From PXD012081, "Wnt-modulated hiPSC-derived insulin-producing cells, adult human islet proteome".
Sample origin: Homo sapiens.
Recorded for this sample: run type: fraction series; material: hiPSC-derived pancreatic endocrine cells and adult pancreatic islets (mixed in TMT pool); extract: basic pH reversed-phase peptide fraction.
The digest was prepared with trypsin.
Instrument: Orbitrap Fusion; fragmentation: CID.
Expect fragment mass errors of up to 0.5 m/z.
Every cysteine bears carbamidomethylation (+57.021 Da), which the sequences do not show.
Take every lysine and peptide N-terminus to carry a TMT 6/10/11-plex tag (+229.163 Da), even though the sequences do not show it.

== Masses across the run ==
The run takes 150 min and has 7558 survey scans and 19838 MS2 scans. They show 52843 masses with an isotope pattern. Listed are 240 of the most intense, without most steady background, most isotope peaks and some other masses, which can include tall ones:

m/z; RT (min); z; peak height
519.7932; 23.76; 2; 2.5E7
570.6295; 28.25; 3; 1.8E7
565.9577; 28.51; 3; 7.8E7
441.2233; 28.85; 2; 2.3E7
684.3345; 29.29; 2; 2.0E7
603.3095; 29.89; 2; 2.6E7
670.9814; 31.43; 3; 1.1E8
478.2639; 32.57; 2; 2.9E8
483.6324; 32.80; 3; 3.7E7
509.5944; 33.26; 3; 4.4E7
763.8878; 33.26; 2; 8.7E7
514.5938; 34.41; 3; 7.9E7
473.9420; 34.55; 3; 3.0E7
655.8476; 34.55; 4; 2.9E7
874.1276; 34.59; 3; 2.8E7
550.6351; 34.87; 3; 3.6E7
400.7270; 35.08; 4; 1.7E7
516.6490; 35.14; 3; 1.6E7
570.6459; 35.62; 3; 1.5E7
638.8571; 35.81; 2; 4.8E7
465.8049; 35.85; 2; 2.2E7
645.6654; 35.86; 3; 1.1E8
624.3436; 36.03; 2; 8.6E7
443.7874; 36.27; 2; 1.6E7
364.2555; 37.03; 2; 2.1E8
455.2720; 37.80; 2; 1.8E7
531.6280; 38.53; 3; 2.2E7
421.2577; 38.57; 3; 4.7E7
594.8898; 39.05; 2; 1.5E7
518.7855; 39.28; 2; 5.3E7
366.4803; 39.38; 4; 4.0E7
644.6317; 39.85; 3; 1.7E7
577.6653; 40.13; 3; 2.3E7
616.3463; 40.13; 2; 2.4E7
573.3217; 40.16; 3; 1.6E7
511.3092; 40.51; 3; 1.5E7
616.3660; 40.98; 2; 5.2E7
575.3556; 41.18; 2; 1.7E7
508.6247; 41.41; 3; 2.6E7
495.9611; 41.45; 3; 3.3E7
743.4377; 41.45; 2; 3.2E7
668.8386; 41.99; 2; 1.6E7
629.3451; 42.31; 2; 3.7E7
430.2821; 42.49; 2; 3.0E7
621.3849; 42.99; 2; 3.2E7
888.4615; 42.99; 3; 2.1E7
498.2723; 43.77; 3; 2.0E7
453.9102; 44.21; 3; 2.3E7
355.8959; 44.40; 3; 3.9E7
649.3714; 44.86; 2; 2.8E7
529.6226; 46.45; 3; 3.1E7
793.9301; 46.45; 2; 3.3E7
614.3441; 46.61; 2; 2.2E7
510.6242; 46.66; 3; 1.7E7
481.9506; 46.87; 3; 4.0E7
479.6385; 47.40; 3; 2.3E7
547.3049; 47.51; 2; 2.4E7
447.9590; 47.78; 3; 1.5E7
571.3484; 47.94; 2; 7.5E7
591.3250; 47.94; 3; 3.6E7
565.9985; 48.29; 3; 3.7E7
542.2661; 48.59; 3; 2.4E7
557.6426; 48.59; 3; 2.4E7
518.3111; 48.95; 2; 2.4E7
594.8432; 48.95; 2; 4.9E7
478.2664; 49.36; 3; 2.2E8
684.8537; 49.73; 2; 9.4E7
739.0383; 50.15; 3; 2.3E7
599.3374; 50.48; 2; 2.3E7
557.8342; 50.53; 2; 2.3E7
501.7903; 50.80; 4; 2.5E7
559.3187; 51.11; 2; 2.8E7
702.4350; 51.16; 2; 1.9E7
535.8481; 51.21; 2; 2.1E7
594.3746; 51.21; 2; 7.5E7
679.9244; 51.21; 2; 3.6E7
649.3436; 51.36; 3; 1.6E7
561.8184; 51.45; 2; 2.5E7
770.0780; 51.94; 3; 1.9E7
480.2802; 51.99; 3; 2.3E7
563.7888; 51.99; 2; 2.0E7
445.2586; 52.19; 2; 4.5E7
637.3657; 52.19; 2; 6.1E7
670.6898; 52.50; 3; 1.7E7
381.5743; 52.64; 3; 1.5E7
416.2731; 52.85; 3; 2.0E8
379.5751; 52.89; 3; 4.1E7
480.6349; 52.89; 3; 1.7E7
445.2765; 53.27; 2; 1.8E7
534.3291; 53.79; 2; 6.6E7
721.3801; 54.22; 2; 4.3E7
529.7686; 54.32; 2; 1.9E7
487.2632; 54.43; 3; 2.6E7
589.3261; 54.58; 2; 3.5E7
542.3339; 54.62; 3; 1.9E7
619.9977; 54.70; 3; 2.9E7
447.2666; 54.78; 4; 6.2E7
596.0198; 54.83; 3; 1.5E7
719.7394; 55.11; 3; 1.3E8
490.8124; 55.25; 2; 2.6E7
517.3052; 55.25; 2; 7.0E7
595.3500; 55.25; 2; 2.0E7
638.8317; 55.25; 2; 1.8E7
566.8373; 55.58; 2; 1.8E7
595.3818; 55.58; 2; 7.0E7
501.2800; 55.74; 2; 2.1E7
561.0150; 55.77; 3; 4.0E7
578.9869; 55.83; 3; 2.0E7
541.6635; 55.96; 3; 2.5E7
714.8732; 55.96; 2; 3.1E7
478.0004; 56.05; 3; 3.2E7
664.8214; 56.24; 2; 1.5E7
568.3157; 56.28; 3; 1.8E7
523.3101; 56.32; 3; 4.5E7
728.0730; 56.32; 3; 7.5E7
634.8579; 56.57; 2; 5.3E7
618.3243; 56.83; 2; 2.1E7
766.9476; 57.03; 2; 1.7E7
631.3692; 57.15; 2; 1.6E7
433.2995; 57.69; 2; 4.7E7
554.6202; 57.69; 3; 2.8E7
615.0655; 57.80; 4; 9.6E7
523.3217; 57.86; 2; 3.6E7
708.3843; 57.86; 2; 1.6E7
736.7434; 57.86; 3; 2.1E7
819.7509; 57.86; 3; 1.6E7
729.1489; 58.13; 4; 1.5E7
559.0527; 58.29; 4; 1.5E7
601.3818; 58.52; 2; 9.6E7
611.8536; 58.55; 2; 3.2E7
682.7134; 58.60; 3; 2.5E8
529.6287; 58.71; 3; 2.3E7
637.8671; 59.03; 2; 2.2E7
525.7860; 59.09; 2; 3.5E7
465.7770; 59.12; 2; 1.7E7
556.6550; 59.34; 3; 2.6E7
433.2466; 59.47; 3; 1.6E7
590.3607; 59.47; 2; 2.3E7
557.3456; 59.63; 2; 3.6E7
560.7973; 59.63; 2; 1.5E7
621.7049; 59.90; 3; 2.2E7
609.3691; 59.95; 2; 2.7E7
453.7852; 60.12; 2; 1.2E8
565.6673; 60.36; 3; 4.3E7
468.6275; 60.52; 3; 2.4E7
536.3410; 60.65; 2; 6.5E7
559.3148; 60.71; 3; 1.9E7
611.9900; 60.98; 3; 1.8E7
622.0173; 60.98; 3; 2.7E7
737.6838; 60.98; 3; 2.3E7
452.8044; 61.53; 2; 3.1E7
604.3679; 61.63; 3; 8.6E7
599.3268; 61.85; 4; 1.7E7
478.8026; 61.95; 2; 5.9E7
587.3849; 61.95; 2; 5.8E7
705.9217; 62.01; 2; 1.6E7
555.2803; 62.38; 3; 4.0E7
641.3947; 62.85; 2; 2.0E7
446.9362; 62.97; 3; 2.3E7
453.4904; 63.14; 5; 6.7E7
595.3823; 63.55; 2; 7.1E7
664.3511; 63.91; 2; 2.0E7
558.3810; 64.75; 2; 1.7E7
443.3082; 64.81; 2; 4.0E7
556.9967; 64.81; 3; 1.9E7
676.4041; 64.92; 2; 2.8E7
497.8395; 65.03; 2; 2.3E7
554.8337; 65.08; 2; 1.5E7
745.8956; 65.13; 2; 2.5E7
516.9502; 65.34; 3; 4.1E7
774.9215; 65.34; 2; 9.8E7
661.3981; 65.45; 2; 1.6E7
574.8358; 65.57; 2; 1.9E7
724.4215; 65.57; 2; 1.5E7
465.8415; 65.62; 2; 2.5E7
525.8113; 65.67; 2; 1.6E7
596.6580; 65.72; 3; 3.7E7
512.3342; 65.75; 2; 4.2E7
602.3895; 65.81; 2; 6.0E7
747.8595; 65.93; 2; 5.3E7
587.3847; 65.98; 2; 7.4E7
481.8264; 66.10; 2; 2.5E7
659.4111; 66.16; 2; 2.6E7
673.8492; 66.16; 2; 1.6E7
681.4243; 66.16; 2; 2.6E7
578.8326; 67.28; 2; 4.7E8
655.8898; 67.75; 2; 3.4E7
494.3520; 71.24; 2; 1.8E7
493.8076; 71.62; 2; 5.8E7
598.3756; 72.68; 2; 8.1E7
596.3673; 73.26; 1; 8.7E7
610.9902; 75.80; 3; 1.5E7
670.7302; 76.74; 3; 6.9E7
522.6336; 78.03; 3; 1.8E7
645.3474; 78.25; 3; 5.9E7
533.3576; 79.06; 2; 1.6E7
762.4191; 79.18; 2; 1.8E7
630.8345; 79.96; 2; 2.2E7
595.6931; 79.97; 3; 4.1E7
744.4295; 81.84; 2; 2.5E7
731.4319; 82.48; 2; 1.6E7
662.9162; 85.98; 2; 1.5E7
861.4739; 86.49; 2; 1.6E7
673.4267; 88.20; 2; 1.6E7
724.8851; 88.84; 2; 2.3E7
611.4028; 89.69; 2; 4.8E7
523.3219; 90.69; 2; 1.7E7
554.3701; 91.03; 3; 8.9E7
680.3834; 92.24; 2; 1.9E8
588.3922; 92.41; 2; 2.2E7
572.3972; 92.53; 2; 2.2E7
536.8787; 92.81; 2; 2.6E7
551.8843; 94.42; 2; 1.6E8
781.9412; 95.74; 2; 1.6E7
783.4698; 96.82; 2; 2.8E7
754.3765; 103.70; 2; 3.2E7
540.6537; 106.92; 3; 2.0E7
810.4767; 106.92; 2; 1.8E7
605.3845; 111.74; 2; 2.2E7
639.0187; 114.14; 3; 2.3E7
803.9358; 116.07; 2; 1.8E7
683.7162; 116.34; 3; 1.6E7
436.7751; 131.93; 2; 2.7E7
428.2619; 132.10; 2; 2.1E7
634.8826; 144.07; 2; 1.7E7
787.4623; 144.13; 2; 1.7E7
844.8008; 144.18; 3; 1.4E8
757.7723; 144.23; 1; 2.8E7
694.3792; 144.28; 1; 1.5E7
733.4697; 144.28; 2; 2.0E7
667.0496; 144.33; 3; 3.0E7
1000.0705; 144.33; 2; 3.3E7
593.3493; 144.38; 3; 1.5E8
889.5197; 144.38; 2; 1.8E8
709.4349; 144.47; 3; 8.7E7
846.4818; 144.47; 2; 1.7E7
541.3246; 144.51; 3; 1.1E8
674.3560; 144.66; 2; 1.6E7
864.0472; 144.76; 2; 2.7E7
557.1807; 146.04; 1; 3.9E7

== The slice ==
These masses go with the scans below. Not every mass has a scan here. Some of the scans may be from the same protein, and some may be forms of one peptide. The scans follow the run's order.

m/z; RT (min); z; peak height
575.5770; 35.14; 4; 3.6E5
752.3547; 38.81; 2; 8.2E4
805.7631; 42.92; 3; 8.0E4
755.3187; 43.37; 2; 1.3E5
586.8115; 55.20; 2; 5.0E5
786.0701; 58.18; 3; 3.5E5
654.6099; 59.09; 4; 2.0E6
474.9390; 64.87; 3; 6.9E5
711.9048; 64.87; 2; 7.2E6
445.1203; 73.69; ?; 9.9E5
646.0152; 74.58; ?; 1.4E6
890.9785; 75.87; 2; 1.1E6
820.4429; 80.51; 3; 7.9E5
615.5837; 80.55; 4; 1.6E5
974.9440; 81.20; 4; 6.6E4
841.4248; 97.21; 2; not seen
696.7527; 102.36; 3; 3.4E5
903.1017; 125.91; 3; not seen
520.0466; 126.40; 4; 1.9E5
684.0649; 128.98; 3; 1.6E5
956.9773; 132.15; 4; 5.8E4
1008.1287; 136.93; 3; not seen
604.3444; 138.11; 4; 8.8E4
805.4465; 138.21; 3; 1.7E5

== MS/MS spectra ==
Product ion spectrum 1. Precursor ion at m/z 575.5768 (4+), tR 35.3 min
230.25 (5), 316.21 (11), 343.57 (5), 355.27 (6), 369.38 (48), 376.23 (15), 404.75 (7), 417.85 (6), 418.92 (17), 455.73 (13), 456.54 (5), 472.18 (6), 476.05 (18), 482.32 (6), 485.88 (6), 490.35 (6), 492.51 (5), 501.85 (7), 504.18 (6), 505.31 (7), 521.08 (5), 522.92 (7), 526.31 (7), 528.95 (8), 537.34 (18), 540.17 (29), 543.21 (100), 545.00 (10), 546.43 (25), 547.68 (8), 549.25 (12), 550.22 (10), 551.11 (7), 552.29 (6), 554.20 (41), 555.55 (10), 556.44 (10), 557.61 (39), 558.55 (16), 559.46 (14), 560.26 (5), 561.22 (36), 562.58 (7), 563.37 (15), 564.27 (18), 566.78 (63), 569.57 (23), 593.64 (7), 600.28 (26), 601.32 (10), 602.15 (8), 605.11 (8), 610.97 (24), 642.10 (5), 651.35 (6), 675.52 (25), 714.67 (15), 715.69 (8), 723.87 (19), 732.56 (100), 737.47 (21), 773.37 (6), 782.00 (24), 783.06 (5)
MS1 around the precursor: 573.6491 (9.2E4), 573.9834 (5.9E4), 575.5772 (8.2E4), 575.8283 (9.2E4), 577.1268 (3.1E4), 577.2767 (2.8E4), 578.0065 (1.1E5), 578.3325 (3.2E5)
Suggested sequence: EIQHVNEEQETKK
Conf.: 0.99
From: Rho GTPase-activating protein 29 (ARHGAP29, Q52LW3)
Marked peaks:
369.38	b(4)^2+
376.23	y(1)
418.92	b(5)^2+
472.18	b(2)
476.05	b(6)^2+
540.17	b(7)^2+
546.43	y(5)^2+
600.28	b(3)
601.32	b(3) iso1
610.97	y(6)^2+
675.52	y(7)^2+
732.56	y(8)^2+
737.47	b(4)
782.00	y(9)^2+

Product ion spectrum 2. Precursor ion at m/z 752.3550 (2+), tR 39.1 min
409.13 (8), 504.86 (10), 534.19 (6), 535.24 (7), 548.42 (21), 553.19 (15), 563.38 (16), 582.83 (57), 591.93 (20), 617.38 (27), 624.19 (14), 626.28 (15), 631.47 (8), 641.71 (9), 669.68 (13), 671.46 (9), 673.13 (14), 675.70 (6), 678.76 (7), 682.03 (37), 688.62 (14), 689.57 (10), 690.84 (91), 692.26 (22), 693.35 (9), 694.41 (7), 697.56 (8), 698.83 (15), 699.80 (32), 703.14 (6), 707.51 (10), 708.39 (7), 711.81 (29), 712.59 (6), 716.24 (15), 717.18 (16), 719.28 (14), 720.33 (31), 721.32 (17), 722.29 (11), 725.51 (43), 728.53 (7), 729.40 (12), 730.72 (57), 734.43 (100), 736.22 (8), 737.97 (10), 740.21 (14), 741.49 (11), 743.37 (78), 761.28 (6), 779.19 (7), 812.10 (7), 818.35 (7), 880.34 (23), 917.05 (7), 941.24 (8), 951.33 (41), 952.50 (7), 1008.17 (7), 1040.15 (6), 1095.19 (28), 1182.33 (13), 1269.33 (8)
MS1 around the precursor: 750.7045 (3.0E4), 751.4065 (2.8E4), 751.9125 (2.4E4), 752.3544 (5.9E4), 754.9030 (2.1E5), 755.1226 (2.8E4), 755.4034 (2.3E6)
Suggested sequence: SFVESTAGSSSES
Conf.: 0.99
From: Regulator of G-protein signaling 17 (RGS17, Q9UGC6)
Marked peaks:
409.13	y(4)
553.19	y(6)
563.38	b(3)
624.19	y(7)
692.26	b(4)
693.35	b(4) iso1
725.51	y(8)
743.37	prec-H2O^2+
761.28	b(5)-H2O
779.19	b(5)
812.10	y(9)
880.34	b(6)
941.24	y(10)
951.33	b(7)
952.50	b(7) iso1
1040.15	y(11)
1182.33	b(10)
1269.33	b(11)

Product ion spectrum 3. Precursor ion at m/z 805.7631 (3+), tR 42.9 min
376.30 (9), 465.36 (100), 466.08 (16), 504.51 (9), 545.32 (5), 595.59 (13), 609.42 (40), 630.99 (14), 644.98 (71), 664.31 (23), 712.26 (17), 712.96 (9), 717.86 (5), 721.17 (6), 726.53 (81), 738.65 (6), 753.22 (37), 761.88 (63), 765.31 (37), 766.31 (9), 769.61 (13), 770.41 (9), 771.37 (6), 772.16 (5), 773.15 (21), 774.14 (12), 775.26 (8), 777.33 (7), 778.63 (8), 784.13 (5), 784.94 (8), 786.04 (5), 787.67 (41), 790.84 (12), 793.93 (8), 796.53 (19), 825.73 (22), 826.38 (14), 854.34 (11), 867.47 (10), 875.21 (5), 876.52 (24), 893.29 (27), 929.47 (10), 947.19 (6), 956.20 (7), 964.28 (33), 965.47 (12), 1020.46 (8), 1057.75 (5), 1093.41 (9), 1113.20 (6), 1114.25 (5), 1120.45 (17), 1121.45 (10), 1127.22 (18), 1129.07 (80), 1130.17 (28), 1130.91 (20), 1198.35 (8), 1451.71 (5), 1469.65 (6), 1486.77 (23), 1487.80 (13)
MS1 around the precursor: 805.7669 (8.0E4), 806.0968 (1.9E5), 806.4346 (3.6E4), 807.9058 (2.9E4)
Suggested sequence: AGKVDCQAYAQTCQK
Conf.: 0.99
From: DnaJ homolog subfamily C member 10 (DNAJC10, Q8IXB1)
Marked peaks:
376.30	y(1)
465.36	b(5)^2+
545.32	b(6)^2+
609.42	b(7)^2+
644.98	b(8)^2+
664.31	y(3)
726.53	b(9)^2+
761.88	b(10)^2+
765.31	y(4)
766.31	y(4) iso1
796.53	b(4)-H2O
825.73	b(11)^2+
867.47	b(12)-H2O^2+
875.21	y(5)-H2O
876.52	b(12)^2+
893.29	y(5)
929.47	b(5)
956.20	b(13)^2+
964.28	y(6)
965.47	y(6) iso1
1020.46	b(14)^2+ or y(13)-H2O^2+
1057.75	y(14)^2+
1127.22	y(7)
1198.35	y(8)
1451.71	b(9)
1469.65	y(10)-NH3
1486.77	y(10)
1487.80	y(10) iso1

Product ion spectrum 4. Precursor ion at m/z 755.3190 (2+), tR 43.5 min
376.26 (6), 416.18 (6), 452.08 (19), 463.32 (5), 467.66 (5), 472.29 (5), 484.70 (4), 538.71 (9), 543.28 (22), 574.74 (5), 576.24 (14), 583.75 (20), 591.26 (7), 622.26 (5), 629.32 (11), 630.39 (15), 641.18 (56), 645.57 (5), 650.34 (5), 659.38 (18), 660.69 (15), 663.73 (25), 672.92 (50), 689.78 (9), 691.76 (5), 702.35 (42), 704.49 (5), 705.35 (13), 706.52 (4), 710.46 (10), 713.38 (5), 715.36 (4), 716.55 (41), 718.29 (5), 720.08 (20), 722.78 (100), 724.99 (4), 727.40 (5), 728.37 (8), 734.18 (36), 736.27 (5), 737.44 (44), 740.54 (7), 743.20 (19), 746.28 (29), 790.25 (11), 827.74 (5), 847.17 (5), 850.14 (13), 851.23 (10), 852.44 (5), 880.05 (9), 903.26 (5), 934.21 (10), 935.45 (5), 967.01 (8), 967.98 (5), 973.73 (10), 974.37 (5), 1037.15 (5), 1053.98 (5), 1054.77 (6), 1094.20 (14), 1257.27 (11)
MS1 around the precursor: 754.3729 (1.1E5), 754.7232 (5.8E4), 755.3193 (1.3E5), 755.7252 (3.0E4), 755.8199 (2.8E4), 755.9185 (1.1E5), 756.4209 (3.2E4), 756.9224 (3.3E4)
Suggested sequence: NQASCGSCYSF
Conf.: 0.99
From: Dipeptidyl peptidase 1 (CTSC, P53634)
Marked peaks:
416.18	y(3)
472.29	b(2)
543.28	b(3)
576.24	y(4)
630.39	b(4)
720.08	y(6)
746.28	prec-H2O^2+
790.25	b(5)
847.17	b(6)
880.05	y(7)
934.21	b(7)
1094.20	b(8)
1257.27	b(9)

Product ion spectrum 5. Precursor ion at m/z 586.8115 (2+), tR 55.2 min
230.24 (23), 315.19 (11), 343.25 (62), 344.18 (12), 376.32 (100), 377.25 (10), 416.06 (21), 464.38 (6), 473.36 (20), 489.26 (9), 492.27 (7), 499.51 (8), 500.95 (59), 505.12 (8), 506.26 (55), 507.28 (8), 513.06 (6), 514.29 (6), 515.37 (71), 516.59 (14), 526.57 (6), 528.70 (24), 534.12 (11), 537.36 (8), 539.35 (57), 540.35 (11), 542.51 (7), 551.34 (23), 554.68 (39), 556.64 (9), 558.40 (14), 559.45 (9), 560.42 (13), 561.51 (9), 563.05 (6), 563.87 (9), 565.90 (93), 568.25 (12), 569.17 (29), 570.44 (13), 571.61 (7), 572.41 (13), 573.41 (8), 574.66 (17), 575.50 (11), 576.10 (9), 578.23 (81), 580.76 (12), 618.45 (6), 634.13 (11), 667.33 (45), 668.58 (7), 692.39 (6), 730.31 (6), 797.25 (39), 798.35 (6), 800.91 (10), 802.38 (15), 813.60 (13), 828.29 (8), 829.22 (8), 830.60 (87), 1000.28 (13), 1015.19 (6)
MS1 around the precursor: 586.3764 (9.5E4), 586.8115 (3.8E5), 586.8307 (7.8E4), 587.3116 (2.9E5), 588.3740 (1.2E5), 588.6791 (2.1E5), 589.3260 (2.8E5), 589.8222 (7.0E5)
Suggested sequence: unknown

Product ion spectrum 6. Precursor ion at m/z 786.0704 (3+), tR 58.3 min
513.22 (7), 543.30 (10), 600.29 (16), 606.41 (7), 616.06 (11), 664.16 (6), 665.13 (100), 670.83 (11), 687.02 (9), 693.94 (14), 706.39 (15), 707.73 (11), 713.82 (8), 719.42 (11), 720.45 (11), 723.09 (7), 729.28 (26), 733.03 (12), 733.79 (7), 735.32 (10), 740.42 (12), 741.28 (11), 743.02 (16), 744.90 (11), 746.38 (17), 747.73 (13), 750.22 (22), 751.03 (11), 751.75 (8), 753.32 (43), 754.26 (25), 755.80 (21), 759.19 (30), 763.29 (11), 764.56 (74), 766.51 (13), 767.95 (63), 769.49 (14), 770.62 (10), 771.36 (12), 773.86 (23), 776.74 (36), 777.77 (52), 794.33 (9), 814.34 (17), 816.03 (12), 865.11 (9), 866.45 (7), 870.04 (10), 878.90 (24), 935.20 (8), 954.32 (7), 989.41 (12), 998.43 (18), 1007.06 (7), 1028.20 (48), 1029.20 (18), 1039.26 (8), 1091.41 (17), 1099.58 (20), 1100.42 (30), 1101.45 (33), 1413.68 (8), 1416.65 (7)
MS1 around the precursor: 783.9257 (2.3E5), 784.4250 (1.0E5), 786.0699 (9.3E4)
Suggested sequence: LQEESLRQDYASTSASVSR
Conf.: 0.99
From: SLAIN motif-containing protein 1 (SLAIN1, Q8ND83)
Marked peaks:
543.30	b(7)^2+ or y(15)^3+
600.29	b(3)
606.41	y(6)
665.13	b(9)^2+
729.28	b(4)
746.38	b(10)^2+
771.36	y(14)^2+
794.33	y(8)
814.34	y(15)^2+
878.90	y(16)^2+
989.41	b(16)-H2O^2+
998.43	b(16)^2+ or y(18)-H2O^2+
1028.20	y(10)
1029.20	y(10) iso1
1091.41	b(18)^2+

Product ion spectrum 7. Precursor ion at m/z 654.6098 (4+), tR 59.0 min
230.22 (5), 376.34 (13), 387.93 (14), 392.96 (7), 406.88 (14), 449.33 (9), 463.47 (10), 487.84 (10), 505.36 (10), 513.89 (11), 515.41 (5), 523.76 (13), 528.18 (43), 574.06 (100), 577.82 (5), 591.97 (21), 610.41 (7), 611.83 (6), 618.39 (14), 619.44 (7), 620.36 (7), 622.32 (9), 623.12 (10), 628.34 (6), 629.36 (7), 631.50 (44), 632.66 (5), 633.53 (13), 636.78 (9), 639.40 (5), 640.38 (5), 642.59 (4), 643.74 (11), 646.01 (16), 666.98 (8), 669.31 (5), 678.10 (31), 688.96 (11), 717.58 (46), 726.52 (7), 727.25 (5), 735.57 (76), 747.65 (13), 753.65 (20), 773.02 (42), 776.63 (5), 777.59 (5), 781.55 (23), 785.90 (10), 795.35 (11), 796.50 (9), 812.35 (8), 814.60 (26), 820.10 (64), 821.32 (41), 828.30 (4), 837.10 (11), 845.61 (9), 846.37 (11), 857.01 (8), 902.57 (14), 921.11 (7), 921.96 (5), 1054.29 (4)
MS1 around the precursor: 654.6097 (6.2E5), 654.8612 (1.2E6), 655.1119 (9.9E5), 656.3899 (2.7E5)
Suggested sequence: RLQGQLEQGDDTAAERLEK
Conf.: 0.99
From: ATP-binding cassette sub-family F member 1 (ABCF1, Q8NE71)
Marked peaks:
376.34	y(1)
387.93	y(4)^2+
406.88	b(5)^2+
463.47	b(6)^2+
487.84	y(6)^2+
505.36	y(2)
528.18	b(7)^2+
574.06	y(8)^2+
591.97	b(8)^2+
610.41	b(3)-NH3
618.39	y(3)
619.44	y(3) iso1
631.50	y(9)^2+
678.10	b(10)^2+
688.96	y(10)^2+
717.58	y(11)^2+
726.52	b(11)-H2O^2+
735.57	b(11)^2+
747.65	b(18)^3+
781.55	y(12)^2+
785.90	b(12)^2+
837.10	y(13)-H2O^2+
846.37	y(13)^2+
857.01	b(14)^2+
902.57	y(14)^2+

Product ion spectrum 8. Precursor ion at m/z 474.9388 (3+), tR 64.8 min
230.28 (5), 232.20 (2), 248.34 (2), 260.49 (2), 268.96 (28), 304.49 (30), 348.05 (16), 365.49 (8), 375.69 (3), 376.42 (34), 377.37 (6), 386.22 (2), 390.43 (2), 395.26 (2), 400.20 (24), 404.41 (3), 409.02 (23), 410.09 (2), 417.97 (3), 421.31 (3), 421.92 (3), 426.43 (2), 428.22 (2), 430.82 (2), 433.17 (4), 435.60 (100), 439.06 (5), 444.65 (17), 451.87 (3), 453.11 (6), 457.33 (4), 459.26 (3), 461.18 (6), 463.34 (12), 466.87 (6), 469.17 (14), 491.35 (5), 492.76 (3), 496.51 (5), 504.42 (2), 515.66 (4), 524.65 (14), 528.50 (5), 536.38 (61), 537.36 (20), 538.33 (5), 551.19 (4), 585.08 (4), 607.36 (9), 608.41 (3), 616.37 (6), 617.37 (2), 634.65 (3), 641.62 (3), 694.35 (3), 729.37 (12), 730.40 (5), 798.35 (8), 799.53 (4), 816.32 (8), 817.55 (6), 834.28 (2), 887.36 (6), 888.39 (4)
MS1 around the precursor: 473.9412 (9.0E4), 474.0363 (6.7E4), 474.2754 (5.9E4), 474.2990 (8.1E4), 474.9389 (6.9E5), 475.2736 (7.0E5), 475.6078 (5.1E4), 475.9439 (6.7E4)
Suggested sequence: GLTDLSACK
Conf.: 0.99
From: Nucleolar protein 56 (NOP56, O00567)
Marked peaks:
268.96	y(2)^2+
304.49	y(3)^2+
348.05	y(4)^2+
376.42	y(1)
377.37	y(1) iso1
400.20	b(2)
404.41	y(5)^2+
409.02	b(6)^2+
435.60	b(7)-H2O^2+
444.65	b(7)^2+
469.17	prec-H2O^3+
524.65	b(8)^2+
536.38	y(2)
537.36	y(2) iso1
607.36	y(3)
608.41	y(3) iso1
616.37	b(4)
617.37	b(4) iso1
694.35	y(4)
729.37	b(5)
730.40	b(5) iso1
816.32	b(6)
887.36	b(7)
888.39	b(7) iso1

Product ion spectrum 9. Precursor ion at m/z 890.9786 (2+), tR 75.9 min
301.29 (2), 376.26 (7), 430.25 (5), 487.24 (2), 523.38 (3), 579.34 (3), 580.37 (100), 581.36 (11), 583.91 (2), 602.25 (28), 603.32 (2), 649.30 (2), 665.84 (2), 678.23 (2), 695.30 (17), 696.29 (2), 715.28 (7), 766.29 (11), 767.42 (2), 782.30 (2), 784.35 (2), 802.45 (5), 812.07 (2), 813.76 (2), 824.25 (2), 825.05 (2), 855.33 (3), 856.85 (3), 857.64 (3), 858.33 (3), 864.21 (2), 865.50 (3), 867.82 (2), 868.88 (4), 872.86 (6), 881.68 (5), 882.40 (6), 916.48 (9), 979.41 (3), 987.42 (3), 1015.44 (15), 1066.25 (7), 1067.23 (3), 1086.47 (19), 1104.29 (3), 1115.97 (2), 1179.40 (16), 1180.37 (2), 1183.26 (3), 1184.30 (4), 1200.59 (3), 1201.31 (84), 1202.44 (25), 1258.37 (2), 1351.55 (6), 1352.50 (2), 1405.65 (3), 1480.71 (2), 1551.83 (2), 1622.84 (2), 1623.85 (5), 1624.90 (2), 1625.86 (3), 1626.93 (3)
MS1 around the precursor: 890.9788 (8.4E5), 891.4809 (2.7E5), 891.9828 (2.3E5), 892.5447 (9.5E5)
Suggested sequence: AEGDISNVAN(+0.98)GFK
Conf.: 0.95
From: Ataxin-10 (ATXN10, Q9UBB4)
Marked peaks:
376.26	y(1)
430.25	b(2)
523.38	y(2)
580.37	y(3)
581.36	y(3) iso1
602.25	b(4)
603.32	b(4) iso1
695.30	y(4)
696.29	y(4) iso1
715.28	b(5)
766.29	y(5)
767.42	y(5) iso1
784.35	b(6)-H2O
802.45	b(6)
865.50	y(6)
916.48	b(7)
979.41	y(7)
987.42	a(8)
1015.44	b(8)
1086.47	b(9)
1179.40	y(9)
1180.37	y(9) iso1
1201.31	b(10)
1202.44	b(10) iso1
1351.55	y(11)
1352.50	y(11) iso1
1405.65	b(12)

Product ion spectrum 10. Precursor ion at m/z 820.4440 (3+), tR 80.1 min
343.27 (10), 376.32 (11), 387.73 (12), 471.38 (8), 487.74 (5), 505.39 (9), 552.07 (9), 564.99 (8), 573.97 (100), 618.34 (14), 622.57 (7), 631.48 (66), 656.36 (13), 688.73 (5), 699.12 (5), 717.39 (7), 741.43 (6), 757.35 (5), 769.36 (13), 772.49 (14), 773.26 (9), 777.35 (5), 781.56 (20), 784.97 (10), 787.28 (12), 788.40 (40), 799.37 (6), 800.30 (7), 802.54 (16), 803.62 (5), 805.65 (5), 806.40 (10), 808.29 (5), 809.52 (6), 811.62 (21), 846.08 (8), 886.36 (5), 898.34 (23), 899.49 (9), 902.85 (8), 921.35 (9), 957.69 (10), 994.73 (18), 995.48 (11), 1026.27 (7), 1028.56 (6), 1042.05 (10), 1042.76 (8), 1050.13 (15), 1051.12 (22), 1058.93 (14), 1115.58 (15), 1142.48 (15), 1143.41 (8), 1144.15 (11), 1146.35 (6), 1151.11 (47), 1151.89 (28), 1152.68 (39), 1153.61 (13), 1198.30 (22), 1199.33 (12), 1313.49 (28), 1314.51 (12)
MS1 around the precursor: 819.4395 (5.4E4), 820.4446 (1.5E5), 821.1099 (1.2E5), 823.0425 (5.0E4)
Relative to scan 7, this peptide measures about 156.10 Da lighter. Recurring here: that scan's y(6)^2+, y(8)^2+, y(9)^2+, y(10)^2+, y(11)^2+, y(12)^2+, y(13)^2+ and y(14)^2+.
Suggested sequence: LQGQLEQGDDTAAERLEK
Conf.: 0.99
From: ATP-binding cassette sub-family F member 1 (ABCF1, Q8NE71)
Marked peaks:
343.27	b(1)
376.32	y(1)
387.73	y(4)^2+
471.38	b(2)
487.74	y(6)^2+
505.39	y(2)
573.97	y(8)^2+
618.34	y(3)
631.48	y(9)^2+
656.36	b(4)
688.73	y(10)^2+
717.39	y(11)^2+
741.43	a(5)
757.35	y(4)-NH3
769.36	b(5)
772.49	y(12)-H2O^2+
781.56	y(12)^2+
846.08	y(13)^2+
886.36	y(5)-NH3
898.34	b(6)
899.49	b(6) iso1
902.85	y(14)^2+
921.35	b(15)^2+
994.73	y(16)^2+
1026.27	b(7)
1028.56	y(7)-NH3
1042.76	b(17)^2+
1050.13	y(17)-H2O^2+
1058.93	y(17)^2+
1146.35	y(8)
1313.49	b(10)
1314.51	b(10) iso1

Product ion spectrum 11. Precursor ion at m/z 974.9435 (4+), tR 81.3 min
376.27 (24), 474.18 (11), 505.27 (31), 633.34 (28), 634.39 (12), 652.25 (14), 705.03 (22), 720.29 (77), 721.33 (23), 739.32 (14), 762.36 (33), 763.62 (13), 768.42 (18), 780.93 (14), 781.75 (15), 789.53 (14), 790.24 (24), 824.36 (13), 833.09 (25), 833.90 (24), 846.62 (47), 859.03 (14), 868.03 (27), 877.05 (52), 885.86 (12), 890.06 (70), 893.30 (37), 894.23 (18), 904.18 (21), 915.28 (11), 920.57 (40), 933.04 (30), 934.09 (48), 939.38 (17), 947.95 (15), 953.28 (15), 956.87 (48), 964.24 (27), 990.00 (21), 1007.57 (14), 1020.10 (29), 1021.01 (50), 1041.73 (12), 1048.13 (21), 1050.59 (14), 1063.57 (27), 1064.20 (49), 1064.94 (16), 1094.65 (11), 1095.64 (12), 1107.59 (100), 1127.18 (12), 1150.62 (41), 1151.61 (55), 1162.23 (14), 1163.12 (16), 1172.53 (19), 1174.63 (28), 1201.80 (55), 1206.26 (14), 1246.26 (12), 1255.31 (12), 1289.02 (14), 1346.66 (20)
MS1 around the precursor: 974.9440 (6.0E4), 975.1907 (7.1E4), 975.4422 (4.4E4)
Suggested sequence: TSGSGTPSGSSADSSTSSSSSSSGVFSSSYAMEQEK
Conf.: 0.99
From: Ubiquitin carboxyl-terminal hydrolase 24 (USP24, Q9UPU5)
Marked peaks:
376.27	y(1)
505.27	y(2)
633.34	y(3)
634.39	y(3) iso1
720.29	b(6)
721.33	b(6) iso1
762.36	y(4)
768.42	y(11)^2+
846.62	y(13)^2+
877.05	b(18)-H2O^2+
885.86	b(18)^2+
890.06	y(14)^2+
893.30	y(5)
894.23	y(5) iso1
920.57	b(19)-H2O^2+
1007.57	b(21)-H2O^2+
1064.20	y(18)^2+
1094.65	b(23)-H2O^2+
1107.59	y(19)^2+
1172.53	b(25)-H2O^2+
1201.80	y(21)^2+
1255.31	b(26)^2+
1289.02	y(23)^2+

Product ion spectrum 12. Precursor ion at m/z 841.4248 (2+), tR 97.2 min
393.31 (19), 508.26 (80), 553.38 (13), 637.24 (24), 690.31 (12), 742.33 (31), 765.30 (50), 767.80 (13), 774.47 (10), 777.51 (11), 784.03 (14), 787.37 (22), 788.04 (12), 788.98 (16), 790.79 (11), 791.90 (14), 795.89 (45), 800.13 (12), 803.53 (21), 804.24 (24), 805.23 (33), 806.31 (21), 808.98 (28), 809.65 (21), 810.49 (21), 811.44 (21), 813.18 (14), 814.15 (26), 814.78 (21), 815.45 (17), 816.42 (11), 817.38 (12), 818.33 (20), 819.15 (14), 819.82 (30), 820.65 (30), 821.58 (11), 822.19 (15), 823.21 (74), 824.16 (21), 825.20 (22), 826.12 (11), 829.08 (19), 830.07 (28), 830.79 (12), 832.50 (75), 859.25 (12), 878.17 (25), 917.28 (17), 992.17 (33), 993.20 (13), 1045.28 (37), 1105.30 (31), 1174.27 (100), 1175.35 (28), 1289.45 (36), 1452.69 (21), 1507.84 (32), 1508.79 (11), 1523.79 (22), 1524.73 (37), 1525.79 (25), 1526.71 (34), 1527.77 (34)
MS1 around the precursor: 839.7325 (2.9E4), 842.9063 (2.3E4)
Suggested sequence: YDEQLNLCLER
Conf.: 0.99
From: Polycomb group RING finger protein 1 (PCGF1, Q9BSM1)
Marked peaks:
508.26	b(2)
637.24	b(3)
690.31	y(5)
765.30	b(4)
804.24	y(6)
832.50	prec-H2O^2+
878.17	b(5)
917.28	y(7)
992.17	b(6)
993.20	b(6) iso1
1045.28	y(8)
1105.30	b(7)
1174.27	y(9)
1175.35	y(9) iso1
1289.45	y(10)

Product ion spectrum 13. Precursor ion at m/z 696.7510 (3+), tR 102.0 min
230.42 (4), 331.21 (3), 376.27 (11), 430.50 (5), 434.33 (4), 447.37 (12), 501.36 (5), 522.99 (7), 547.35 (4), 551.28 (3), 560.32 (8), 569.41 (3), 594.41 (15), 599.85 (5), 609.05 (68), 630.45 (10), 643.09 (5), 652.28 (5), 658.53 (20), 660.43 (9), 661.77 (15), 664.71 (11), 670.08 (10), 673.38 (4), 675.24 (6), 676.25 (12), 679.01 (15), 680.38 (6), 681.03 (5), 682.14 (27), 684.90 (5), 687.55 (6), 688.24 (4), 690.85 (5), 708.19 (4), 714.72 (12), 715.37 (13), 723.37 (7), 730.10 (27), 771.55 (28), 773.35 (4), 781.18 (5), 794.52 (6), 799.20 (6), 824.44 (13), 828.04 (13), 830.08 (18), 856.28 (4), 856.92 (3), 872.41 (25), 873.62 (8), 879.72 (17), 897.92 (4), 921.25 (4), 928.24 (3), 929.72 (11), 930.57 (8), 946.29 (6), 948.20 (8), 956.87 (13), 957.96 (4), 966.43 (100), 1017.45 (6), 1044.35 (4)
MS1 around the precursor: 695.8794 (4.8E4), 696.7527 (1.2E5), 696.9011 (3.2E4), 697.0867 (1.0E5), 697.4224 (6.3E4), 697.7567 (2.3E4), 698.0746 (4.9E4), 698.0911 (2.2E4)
Suggested sequence: TVAEGKGDVILIGTTR
Conf.: 0.99
From: Echinoderm microtubule-associated protein-like 1 (EML1, O00423)
Marked peaks:
331.21	b(1)
430.50	b(2)
434.33	y(4)
501.36	b(3)
547.35	y(5)
609.05	b(8)^2+
630.45	b(4)
658.53	b(9)^2+
660.43	y(6)
687.55	b(5)
715.37	b(10)^2+
730.10	y(12)^2+
771.55	b(11)^2+
794.52	y(13)^2+
828.04	b(12)^2+
830.08	y(14)^2+
872.41	y(8)
879.72	y(15)^2+

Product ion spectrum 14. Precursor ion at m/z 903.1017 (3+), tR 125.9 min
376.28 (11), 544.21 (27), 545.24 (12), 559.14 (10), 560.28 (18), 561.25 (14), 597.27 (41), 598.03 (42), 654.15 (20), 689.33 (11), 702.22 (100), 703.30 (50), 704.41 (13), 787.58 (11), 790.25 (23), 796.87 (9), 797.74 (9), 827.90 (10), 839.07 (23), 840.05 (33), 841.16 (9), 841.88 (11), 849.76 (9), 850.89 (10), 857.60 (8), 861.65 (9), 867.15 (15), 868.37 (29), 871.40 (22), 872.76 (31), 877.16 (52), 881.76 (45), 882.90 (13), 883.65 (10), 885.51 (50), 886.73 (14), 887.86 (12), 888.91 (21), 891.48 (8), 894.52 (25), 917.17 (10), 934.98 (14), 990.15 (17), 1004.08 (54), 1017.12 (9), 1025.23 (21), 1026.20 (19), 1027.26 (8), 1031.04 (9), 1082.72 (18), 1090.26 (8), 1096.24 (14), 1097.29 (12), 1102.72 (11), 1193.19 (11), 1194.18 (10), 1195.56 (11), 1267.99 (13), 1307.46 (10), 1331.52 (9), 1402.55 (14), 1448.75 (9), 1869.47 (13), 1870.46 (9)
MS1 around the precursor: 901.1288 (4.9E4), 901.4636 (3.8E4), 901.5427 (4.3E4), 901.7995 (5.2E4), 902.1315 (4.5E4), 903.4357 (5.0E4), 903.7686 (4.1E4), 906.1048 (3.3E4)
Suggested sequence: SVQPCDNYIASFAWHPTSQNR
Conf.: 0.90
From: GATOR2 complex protein MIOS (MIOS, Q9NXC5)
Marked peaks:
544.21	b(3)
545.24	b(3) iso1
597.27	b(8)^2+
598.03	y(15)^3+
689.33	b(10)^2+
702.22	y(6)
703.30	y(6) iso1
839.07	y(7) or y(14)^2+
841.88	b(13)^2+
934.98	b(14)^2+
1025.23	y(8)
1082.72	y(18)^2+
1096.24	y(9)
1102.72	b(17)^2+
1193.19	b(8)
1194.18	b(8) iso1

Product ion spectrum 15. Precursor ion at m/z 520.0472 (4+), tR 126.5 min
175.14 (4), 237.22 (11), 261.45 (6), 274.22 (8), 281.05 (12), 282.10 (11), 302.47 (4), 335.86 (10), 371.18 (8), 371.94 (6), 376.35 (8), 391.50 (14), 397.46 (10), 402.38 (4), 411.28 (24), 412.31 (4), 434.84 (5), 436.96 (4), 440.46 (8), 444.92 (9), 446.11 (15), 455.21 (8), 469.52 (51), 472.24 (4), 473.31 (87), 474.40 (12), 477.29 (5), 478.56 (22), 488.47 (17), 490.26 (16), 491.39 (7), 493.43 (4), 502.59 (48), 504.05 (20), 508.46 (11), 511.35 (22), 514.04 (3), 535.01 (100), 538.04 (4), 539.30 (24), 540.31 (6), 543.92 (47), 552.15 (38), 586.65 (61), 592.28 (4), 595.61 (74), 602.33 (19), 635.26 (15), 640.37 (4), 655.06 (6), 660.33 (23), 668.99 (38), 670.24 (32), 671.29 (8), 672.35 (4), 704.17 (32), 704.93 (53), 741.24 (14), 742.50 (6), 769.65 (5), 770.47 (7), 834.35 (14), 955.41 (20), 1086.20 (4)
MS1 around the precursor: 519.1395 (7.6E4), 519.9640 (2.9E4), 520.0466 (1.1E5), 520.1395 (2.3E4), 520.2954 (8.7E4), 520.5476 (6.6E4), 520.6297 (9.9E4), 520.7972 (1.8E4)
Suggested sequence: SKESLVSFAMQHVR
Conf.: 0.99
From: DnaJ homolog subfamily C member 10 (DNAJC10, Q8IXB1)
Marked peaks:
175.14	y(1)
274.22	y(2)
335.86	y(5)^2+
371.18	y(6)^2+
402.38	b(3)^2+
411.28	y(3)
412.31	y(3) iso1
444.92	y(7)^2+
446.11	b(4)^2+
488.47	y(8)^2+
502.59	b(5)^2+
538.04	y(9)^2+
539.30	y(4)
540.31	y(4) iso1
552.15	b(6)^2+
586.65	b(7)-H2O^2+
595.61	b(7)^2+
602.33	b(12)^3+
635.26	b(13)^3+
660.33	b(8)-NH3^2+ or b(8)-H2O^2+
668.99	b(8)^2+
704.17	b(9)^2+
741.24	y(6)
834.35	b(11)^2+

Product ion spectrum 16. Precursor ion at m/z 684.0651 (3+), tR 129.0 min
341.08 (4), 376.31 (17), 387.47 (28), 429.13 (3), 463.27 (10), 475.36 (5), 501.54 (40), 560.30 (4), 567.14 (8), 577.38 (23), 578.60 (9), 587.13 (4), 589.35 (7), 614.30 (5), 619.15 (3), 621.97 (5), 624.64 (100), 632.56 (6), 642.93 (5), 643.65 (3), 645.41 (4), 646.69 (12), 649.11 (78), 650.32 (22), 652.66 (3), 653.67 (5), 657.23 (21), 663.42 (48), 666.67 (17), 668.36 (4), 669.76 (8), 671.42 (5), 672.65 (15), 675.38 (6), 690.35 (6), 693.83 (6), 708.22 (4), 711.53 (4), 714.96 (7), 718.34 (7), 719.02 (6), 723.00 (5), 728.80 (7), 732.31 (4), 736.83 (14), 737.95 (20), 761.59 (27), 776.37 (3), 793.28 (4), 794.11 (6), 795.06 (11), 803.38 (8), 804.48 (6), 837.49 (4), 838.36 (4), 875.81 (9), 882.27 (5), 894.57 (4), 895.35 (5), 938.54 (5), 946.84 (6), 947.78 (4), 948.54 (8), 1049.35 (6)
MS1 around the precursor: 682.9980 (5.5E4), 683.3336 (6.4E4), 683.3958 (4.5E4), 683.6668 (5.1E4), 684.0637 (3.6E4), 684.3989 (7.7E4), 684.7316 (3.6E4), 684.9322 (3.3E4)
Suggested sequence: KADLDMDLLNSK
Conf.: 0.99
From: Chromodomain-helicase-DNA-binding protein 8 (CHD8, Q9HCK8)
Marked peaks:
376.31	y(1)
387.47	b(3)^2+
463.27	y(2)
501.54	b(5)^2+
577.38	y(3)
624.64	b(7)^2+
690.35	y(4)
803.38	y(5)

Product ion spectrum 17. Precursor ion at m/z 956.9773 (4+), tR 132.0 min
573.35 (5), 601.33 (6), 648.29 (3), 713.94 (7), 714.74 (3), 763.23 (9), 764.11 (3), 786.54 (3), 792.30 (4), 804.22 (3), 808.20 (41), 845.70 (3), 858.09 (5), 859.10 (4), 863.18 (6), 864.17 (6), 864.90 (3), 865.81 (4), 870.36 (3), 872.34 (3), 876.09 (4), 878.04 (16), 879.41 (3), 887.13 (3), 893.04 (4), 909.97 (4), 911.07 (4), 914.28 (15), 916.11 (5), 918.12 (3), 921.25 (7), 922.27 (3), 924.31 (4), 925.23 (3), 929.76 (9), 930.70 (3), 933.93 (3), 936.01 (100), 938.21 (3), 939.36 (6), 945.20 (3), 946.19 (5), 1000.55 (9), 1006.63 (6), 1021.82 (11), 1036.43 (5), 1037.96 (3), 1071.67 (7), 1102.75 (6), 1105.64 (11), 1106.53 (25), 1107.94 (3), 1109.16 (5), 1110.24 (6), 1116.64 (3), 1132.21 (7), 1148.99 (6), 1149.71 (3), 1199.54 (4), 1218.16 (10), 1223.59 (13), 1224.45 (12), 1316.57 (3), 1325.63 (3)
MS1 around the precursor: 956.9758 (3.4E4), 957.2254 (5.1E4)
Suggested sequence: SDSEDICLFTKDEPNSTPEKTEQFYR at M+1
Conf.: 0.35
Not ruled out: SDSEDICLFTKDEPNSTPEKTEQ(+0.98)FYR - 0.25; SDSEDICLFTKDEPN(+0.98)STPEKTEQFYR - 0.20; something unlisted - 0.20
From: Ribosomal L1 domain-containing protein 1 (RSL1D1, O76021), if the peptide is right
Marked peaks for the first candidate:
648.29	b(4)
763.23	b(5)
764.11	b(5) iso1
808.20	y(11)^2+
878.04	b(11)^2+
1036.43	b(7)
1105.64	b(15)^2+

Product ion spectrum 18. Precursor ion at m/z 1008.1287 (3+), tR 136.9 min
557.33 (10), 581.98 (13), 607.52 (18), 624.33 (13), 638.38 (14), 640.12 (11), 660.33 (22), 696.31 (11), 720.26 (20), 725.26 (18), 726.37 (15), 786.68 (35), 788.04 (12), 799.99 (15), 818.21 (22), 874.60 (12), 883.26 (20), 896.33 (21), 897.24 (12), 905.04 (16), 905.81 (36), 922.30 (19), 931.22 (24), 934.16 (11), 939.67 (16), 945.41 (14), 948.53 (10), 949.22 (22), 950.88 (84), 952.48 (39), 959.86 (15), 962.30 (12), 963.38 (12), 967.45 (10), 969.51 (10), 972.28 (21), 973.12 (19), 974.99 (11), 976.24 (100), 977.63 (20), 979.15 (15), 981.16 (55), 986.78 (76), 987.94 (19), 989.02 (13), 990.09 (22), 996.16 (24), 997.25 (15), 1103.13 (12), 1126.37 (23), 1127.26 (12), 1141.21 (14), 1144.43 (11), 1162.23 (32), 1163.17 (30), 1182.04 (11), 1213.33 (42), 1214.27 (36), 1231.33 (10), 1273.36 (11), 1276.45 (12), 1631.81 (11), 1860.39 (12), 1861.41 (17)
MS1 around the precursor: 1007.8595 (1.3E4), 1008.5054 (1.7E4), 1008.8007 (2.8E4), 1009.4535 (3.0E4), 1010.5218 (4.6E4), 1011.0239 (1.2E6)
Suggested sequence: DLVYYENSPNFCEPNPETGSFGTR
Conf.: 0.90
From: Proto-oncogene Wnt-3 (WNT3, P56703)
Marked peaks:
720.26	b(4)
725.26	y(7)
799.99	y(14)^2+
883.26	b(5)
896.33	y(16)-H2O^2+
905.81	y(16)^2+
931.22	b(13)^2+
949.22	y(17)^2+
979.15	b(14)^2+
1126.37	b(7)
1127.26	b(7) iso1
1144.43	y(11)-H2O
1162.23	y(11)
1213.33	b(8)
1214.27	b(8) iso1
1273.36	y(12)-H2O

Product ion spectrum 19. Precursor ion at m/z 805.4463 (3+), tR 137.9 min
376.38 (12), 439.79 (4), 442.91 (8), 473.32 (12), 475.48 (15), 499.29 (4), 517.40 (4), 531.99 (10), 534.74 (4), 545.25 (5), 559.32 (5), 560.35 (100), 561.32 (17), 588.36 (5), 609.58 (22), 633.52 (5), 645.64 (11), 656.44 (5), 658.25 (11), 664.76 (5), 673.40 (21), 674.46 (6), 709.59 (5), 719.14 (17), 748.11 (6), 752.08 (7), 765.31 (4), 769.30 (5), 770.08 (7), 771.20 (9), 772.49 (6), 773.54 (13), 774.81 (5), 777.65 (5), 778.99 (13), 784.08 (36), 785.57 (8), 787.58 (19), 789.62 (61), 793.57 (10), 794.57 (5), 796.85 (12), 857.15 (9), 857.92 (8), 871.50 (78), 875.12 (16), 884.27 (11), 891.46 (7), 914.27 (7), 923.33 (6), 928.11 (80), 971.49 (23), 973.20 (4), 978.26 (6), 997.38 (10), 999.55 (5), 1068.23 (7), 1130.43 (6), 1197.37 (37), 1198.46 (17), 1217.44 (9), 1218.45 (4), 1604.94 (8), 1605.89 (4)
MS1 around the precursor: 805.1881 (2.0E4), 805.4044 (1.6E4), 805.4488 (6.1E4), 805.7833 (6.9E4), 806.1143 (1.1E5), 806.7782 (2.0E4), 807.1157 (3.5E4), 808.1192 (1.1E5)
Suggested sequence: NNQGQLIAEPFYHLPSK
Conf.: 0.98
From: Protein polybromo-1 (PBRM1, Q86U86)
Marked peaks:
376.38	y(1)
442.91	b(6)^2+
473.32	y(10)^3+
534.74	b(8)^2+
560.35	y(3)
561.32	y(3) iso1
609.58	y(8)^2+
656.44	y(4)-NH3
664.76	y(9)-H2O^2+
673.40	y(4)
674.46	y(4) iso1
709.59	y(10)^2+
771.20	b(5)
871.50	b(13)^2+
884.27	b(6)
928.11	b(14)^2+
997.38	b(7)
1197.37	b(9)
1198.46	b(9) iso1
1217.44	y(8)
1218.45	y(8) iso1
1604.94	b(12)
1605.89	b(12) iso1

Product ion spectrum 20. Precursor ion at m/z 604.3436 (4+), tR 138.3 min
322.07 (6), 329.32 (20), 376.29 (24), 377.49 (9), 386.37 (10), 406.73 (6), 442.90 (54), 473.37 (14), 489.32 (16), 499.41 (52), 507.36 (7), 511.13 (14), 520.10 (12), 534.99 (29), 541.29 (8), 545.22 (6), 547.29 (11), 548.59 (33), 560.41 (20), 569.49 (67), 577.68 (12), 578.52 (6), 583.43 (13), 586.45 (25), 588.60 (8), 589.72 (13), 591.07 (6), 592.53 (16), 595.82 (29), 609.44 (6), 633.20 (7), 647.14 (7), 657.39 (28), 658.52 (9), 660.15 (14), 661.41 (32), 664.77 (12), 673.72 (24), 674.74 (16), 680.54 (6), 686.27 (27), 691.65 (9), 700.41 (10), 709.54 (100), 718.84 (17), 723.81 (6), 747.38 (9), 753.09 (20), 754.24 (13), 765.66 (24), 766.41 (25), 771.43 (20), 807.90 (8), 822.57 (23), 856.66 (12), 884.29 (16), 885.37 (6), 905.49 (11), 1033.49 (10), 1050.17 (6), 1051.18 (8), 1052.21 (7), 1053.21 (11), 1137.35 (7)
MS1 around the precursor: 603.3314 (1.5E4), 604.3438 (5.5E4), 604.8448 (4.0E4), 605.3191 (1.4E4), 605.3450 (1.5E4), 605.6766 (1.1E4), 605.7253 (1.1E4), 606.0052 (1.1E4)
The same neutral mass as scan 19, in a different charge state and at about the same time. The peaks in common include scan 19's b(5), b(6)^2+, b(8)^2+, y(1), y(3), y(8)^2+ and y(10)^2+.
Suggested sequence: NNQGQLIAEPFYHLPSK
Conf.: 0.85
Not ruled out: something unlisted - 0.15
From: Protein polybromo-1 (PBRM1, Q86U86)
Marked peaks:
376.29	y(1)
406.73	y(8)^3+
442.90	b(6)^2+
499.41	b(7)^2+
511.13	y(11)^3+
534.99	b(8)^2+
548.59	y(12)^3+
560.41	y(3)
586.45	b(3)
609.44	y(8)^2+
673.72	y(4) or y(9)^2+
709.54	y(10)^2+
766.41	y(11)^2+
771.43	b(5)
822.57	y(12)^2+

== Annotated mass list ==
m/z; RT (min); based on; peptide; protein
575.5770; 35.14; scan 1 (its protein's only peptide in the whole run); EIQHVNEEQETKK; ARHGAP29 (rests on one peptide)
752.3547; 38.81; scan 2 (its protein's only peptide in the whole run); SFVESTAGSSSES; RGS17 (rests on one peptide)
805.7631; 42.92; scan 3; AGKVDCQAYAQTCQK; DNAJC10
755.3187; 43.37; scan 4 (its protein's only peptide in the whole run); NQASCGSCYSF; CTSC (rests on one peptide)
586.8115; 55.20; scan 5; unlabelled; -
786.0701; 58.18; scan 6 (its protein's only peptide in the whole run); LQEESLRQDYASTSASVSR; SLAIN1 (rests on one peptide)
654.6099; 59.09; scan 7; RLQGQLEQGDDTAAERLEK; ABCF1
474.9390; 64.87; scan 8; GLTDLSACK; NOP56
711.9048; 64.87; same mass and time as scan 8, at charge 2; GLTDLSACK; NOP56
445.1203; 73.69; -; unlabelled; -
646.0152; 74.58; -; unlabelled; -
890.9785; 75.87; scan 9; AEGDISNVAN(+0.98)GFK; ATXN10
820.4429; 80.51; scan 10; LQGQLEQGDDTAAERLEK; ABCF1
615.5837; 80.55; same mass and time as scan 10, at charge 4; LQGQLEQGDDTAAERLEK; ABCF1
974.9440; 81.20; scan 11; TSGSGTPSGSSADSSTSSSSSSSGVFSSSYAMEQEK; USP24
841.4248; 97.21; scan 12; YDEQLNLCLER; PCGF1
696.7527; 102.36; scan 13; TVAEGKGDVILIGTTR; EML1
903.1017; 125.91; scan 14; SVQPCDNYIASFAWHPTSQNR; MIOS
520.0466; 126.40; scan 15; SKESLVSFAMQHVR; DNAJC10
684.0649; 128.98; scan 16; KADLDMDLLNSK; CHD8
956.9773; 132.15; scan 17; SDSEDICLFTKDEPNSTPEKTEQFYR at M+1 (only a guess); RSL1D1, if the peptide is right
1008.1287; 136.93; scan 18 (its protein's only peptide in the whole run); DLVYYENSPNFCEPNPETGSFGTR; WNT3 (rests on one peptide)
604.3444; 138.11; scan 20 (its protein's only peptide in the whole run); NNQGQLIAEPFYHLPSK; PBRM1 (rests on one peptide)
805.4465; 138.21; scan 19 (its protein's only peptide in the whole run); NNQGQLIAEPFYHLPSK; PBRM1 (rests on one peptide)

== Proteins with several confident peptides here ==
- Scans 3 and 15: 2 peptides of DnaJ homolog subfamily C member 10 (DNAJC10, Q8IXB1). These scans cover residues 221-234 and 723-737 of its 793 residues.
- Scans 7 and 10: 2 peptides of ATP-binding cassette sub-family F member 1 (ABCF1, Q8NE71). These scans cover residues 396-414 of its 845 residues.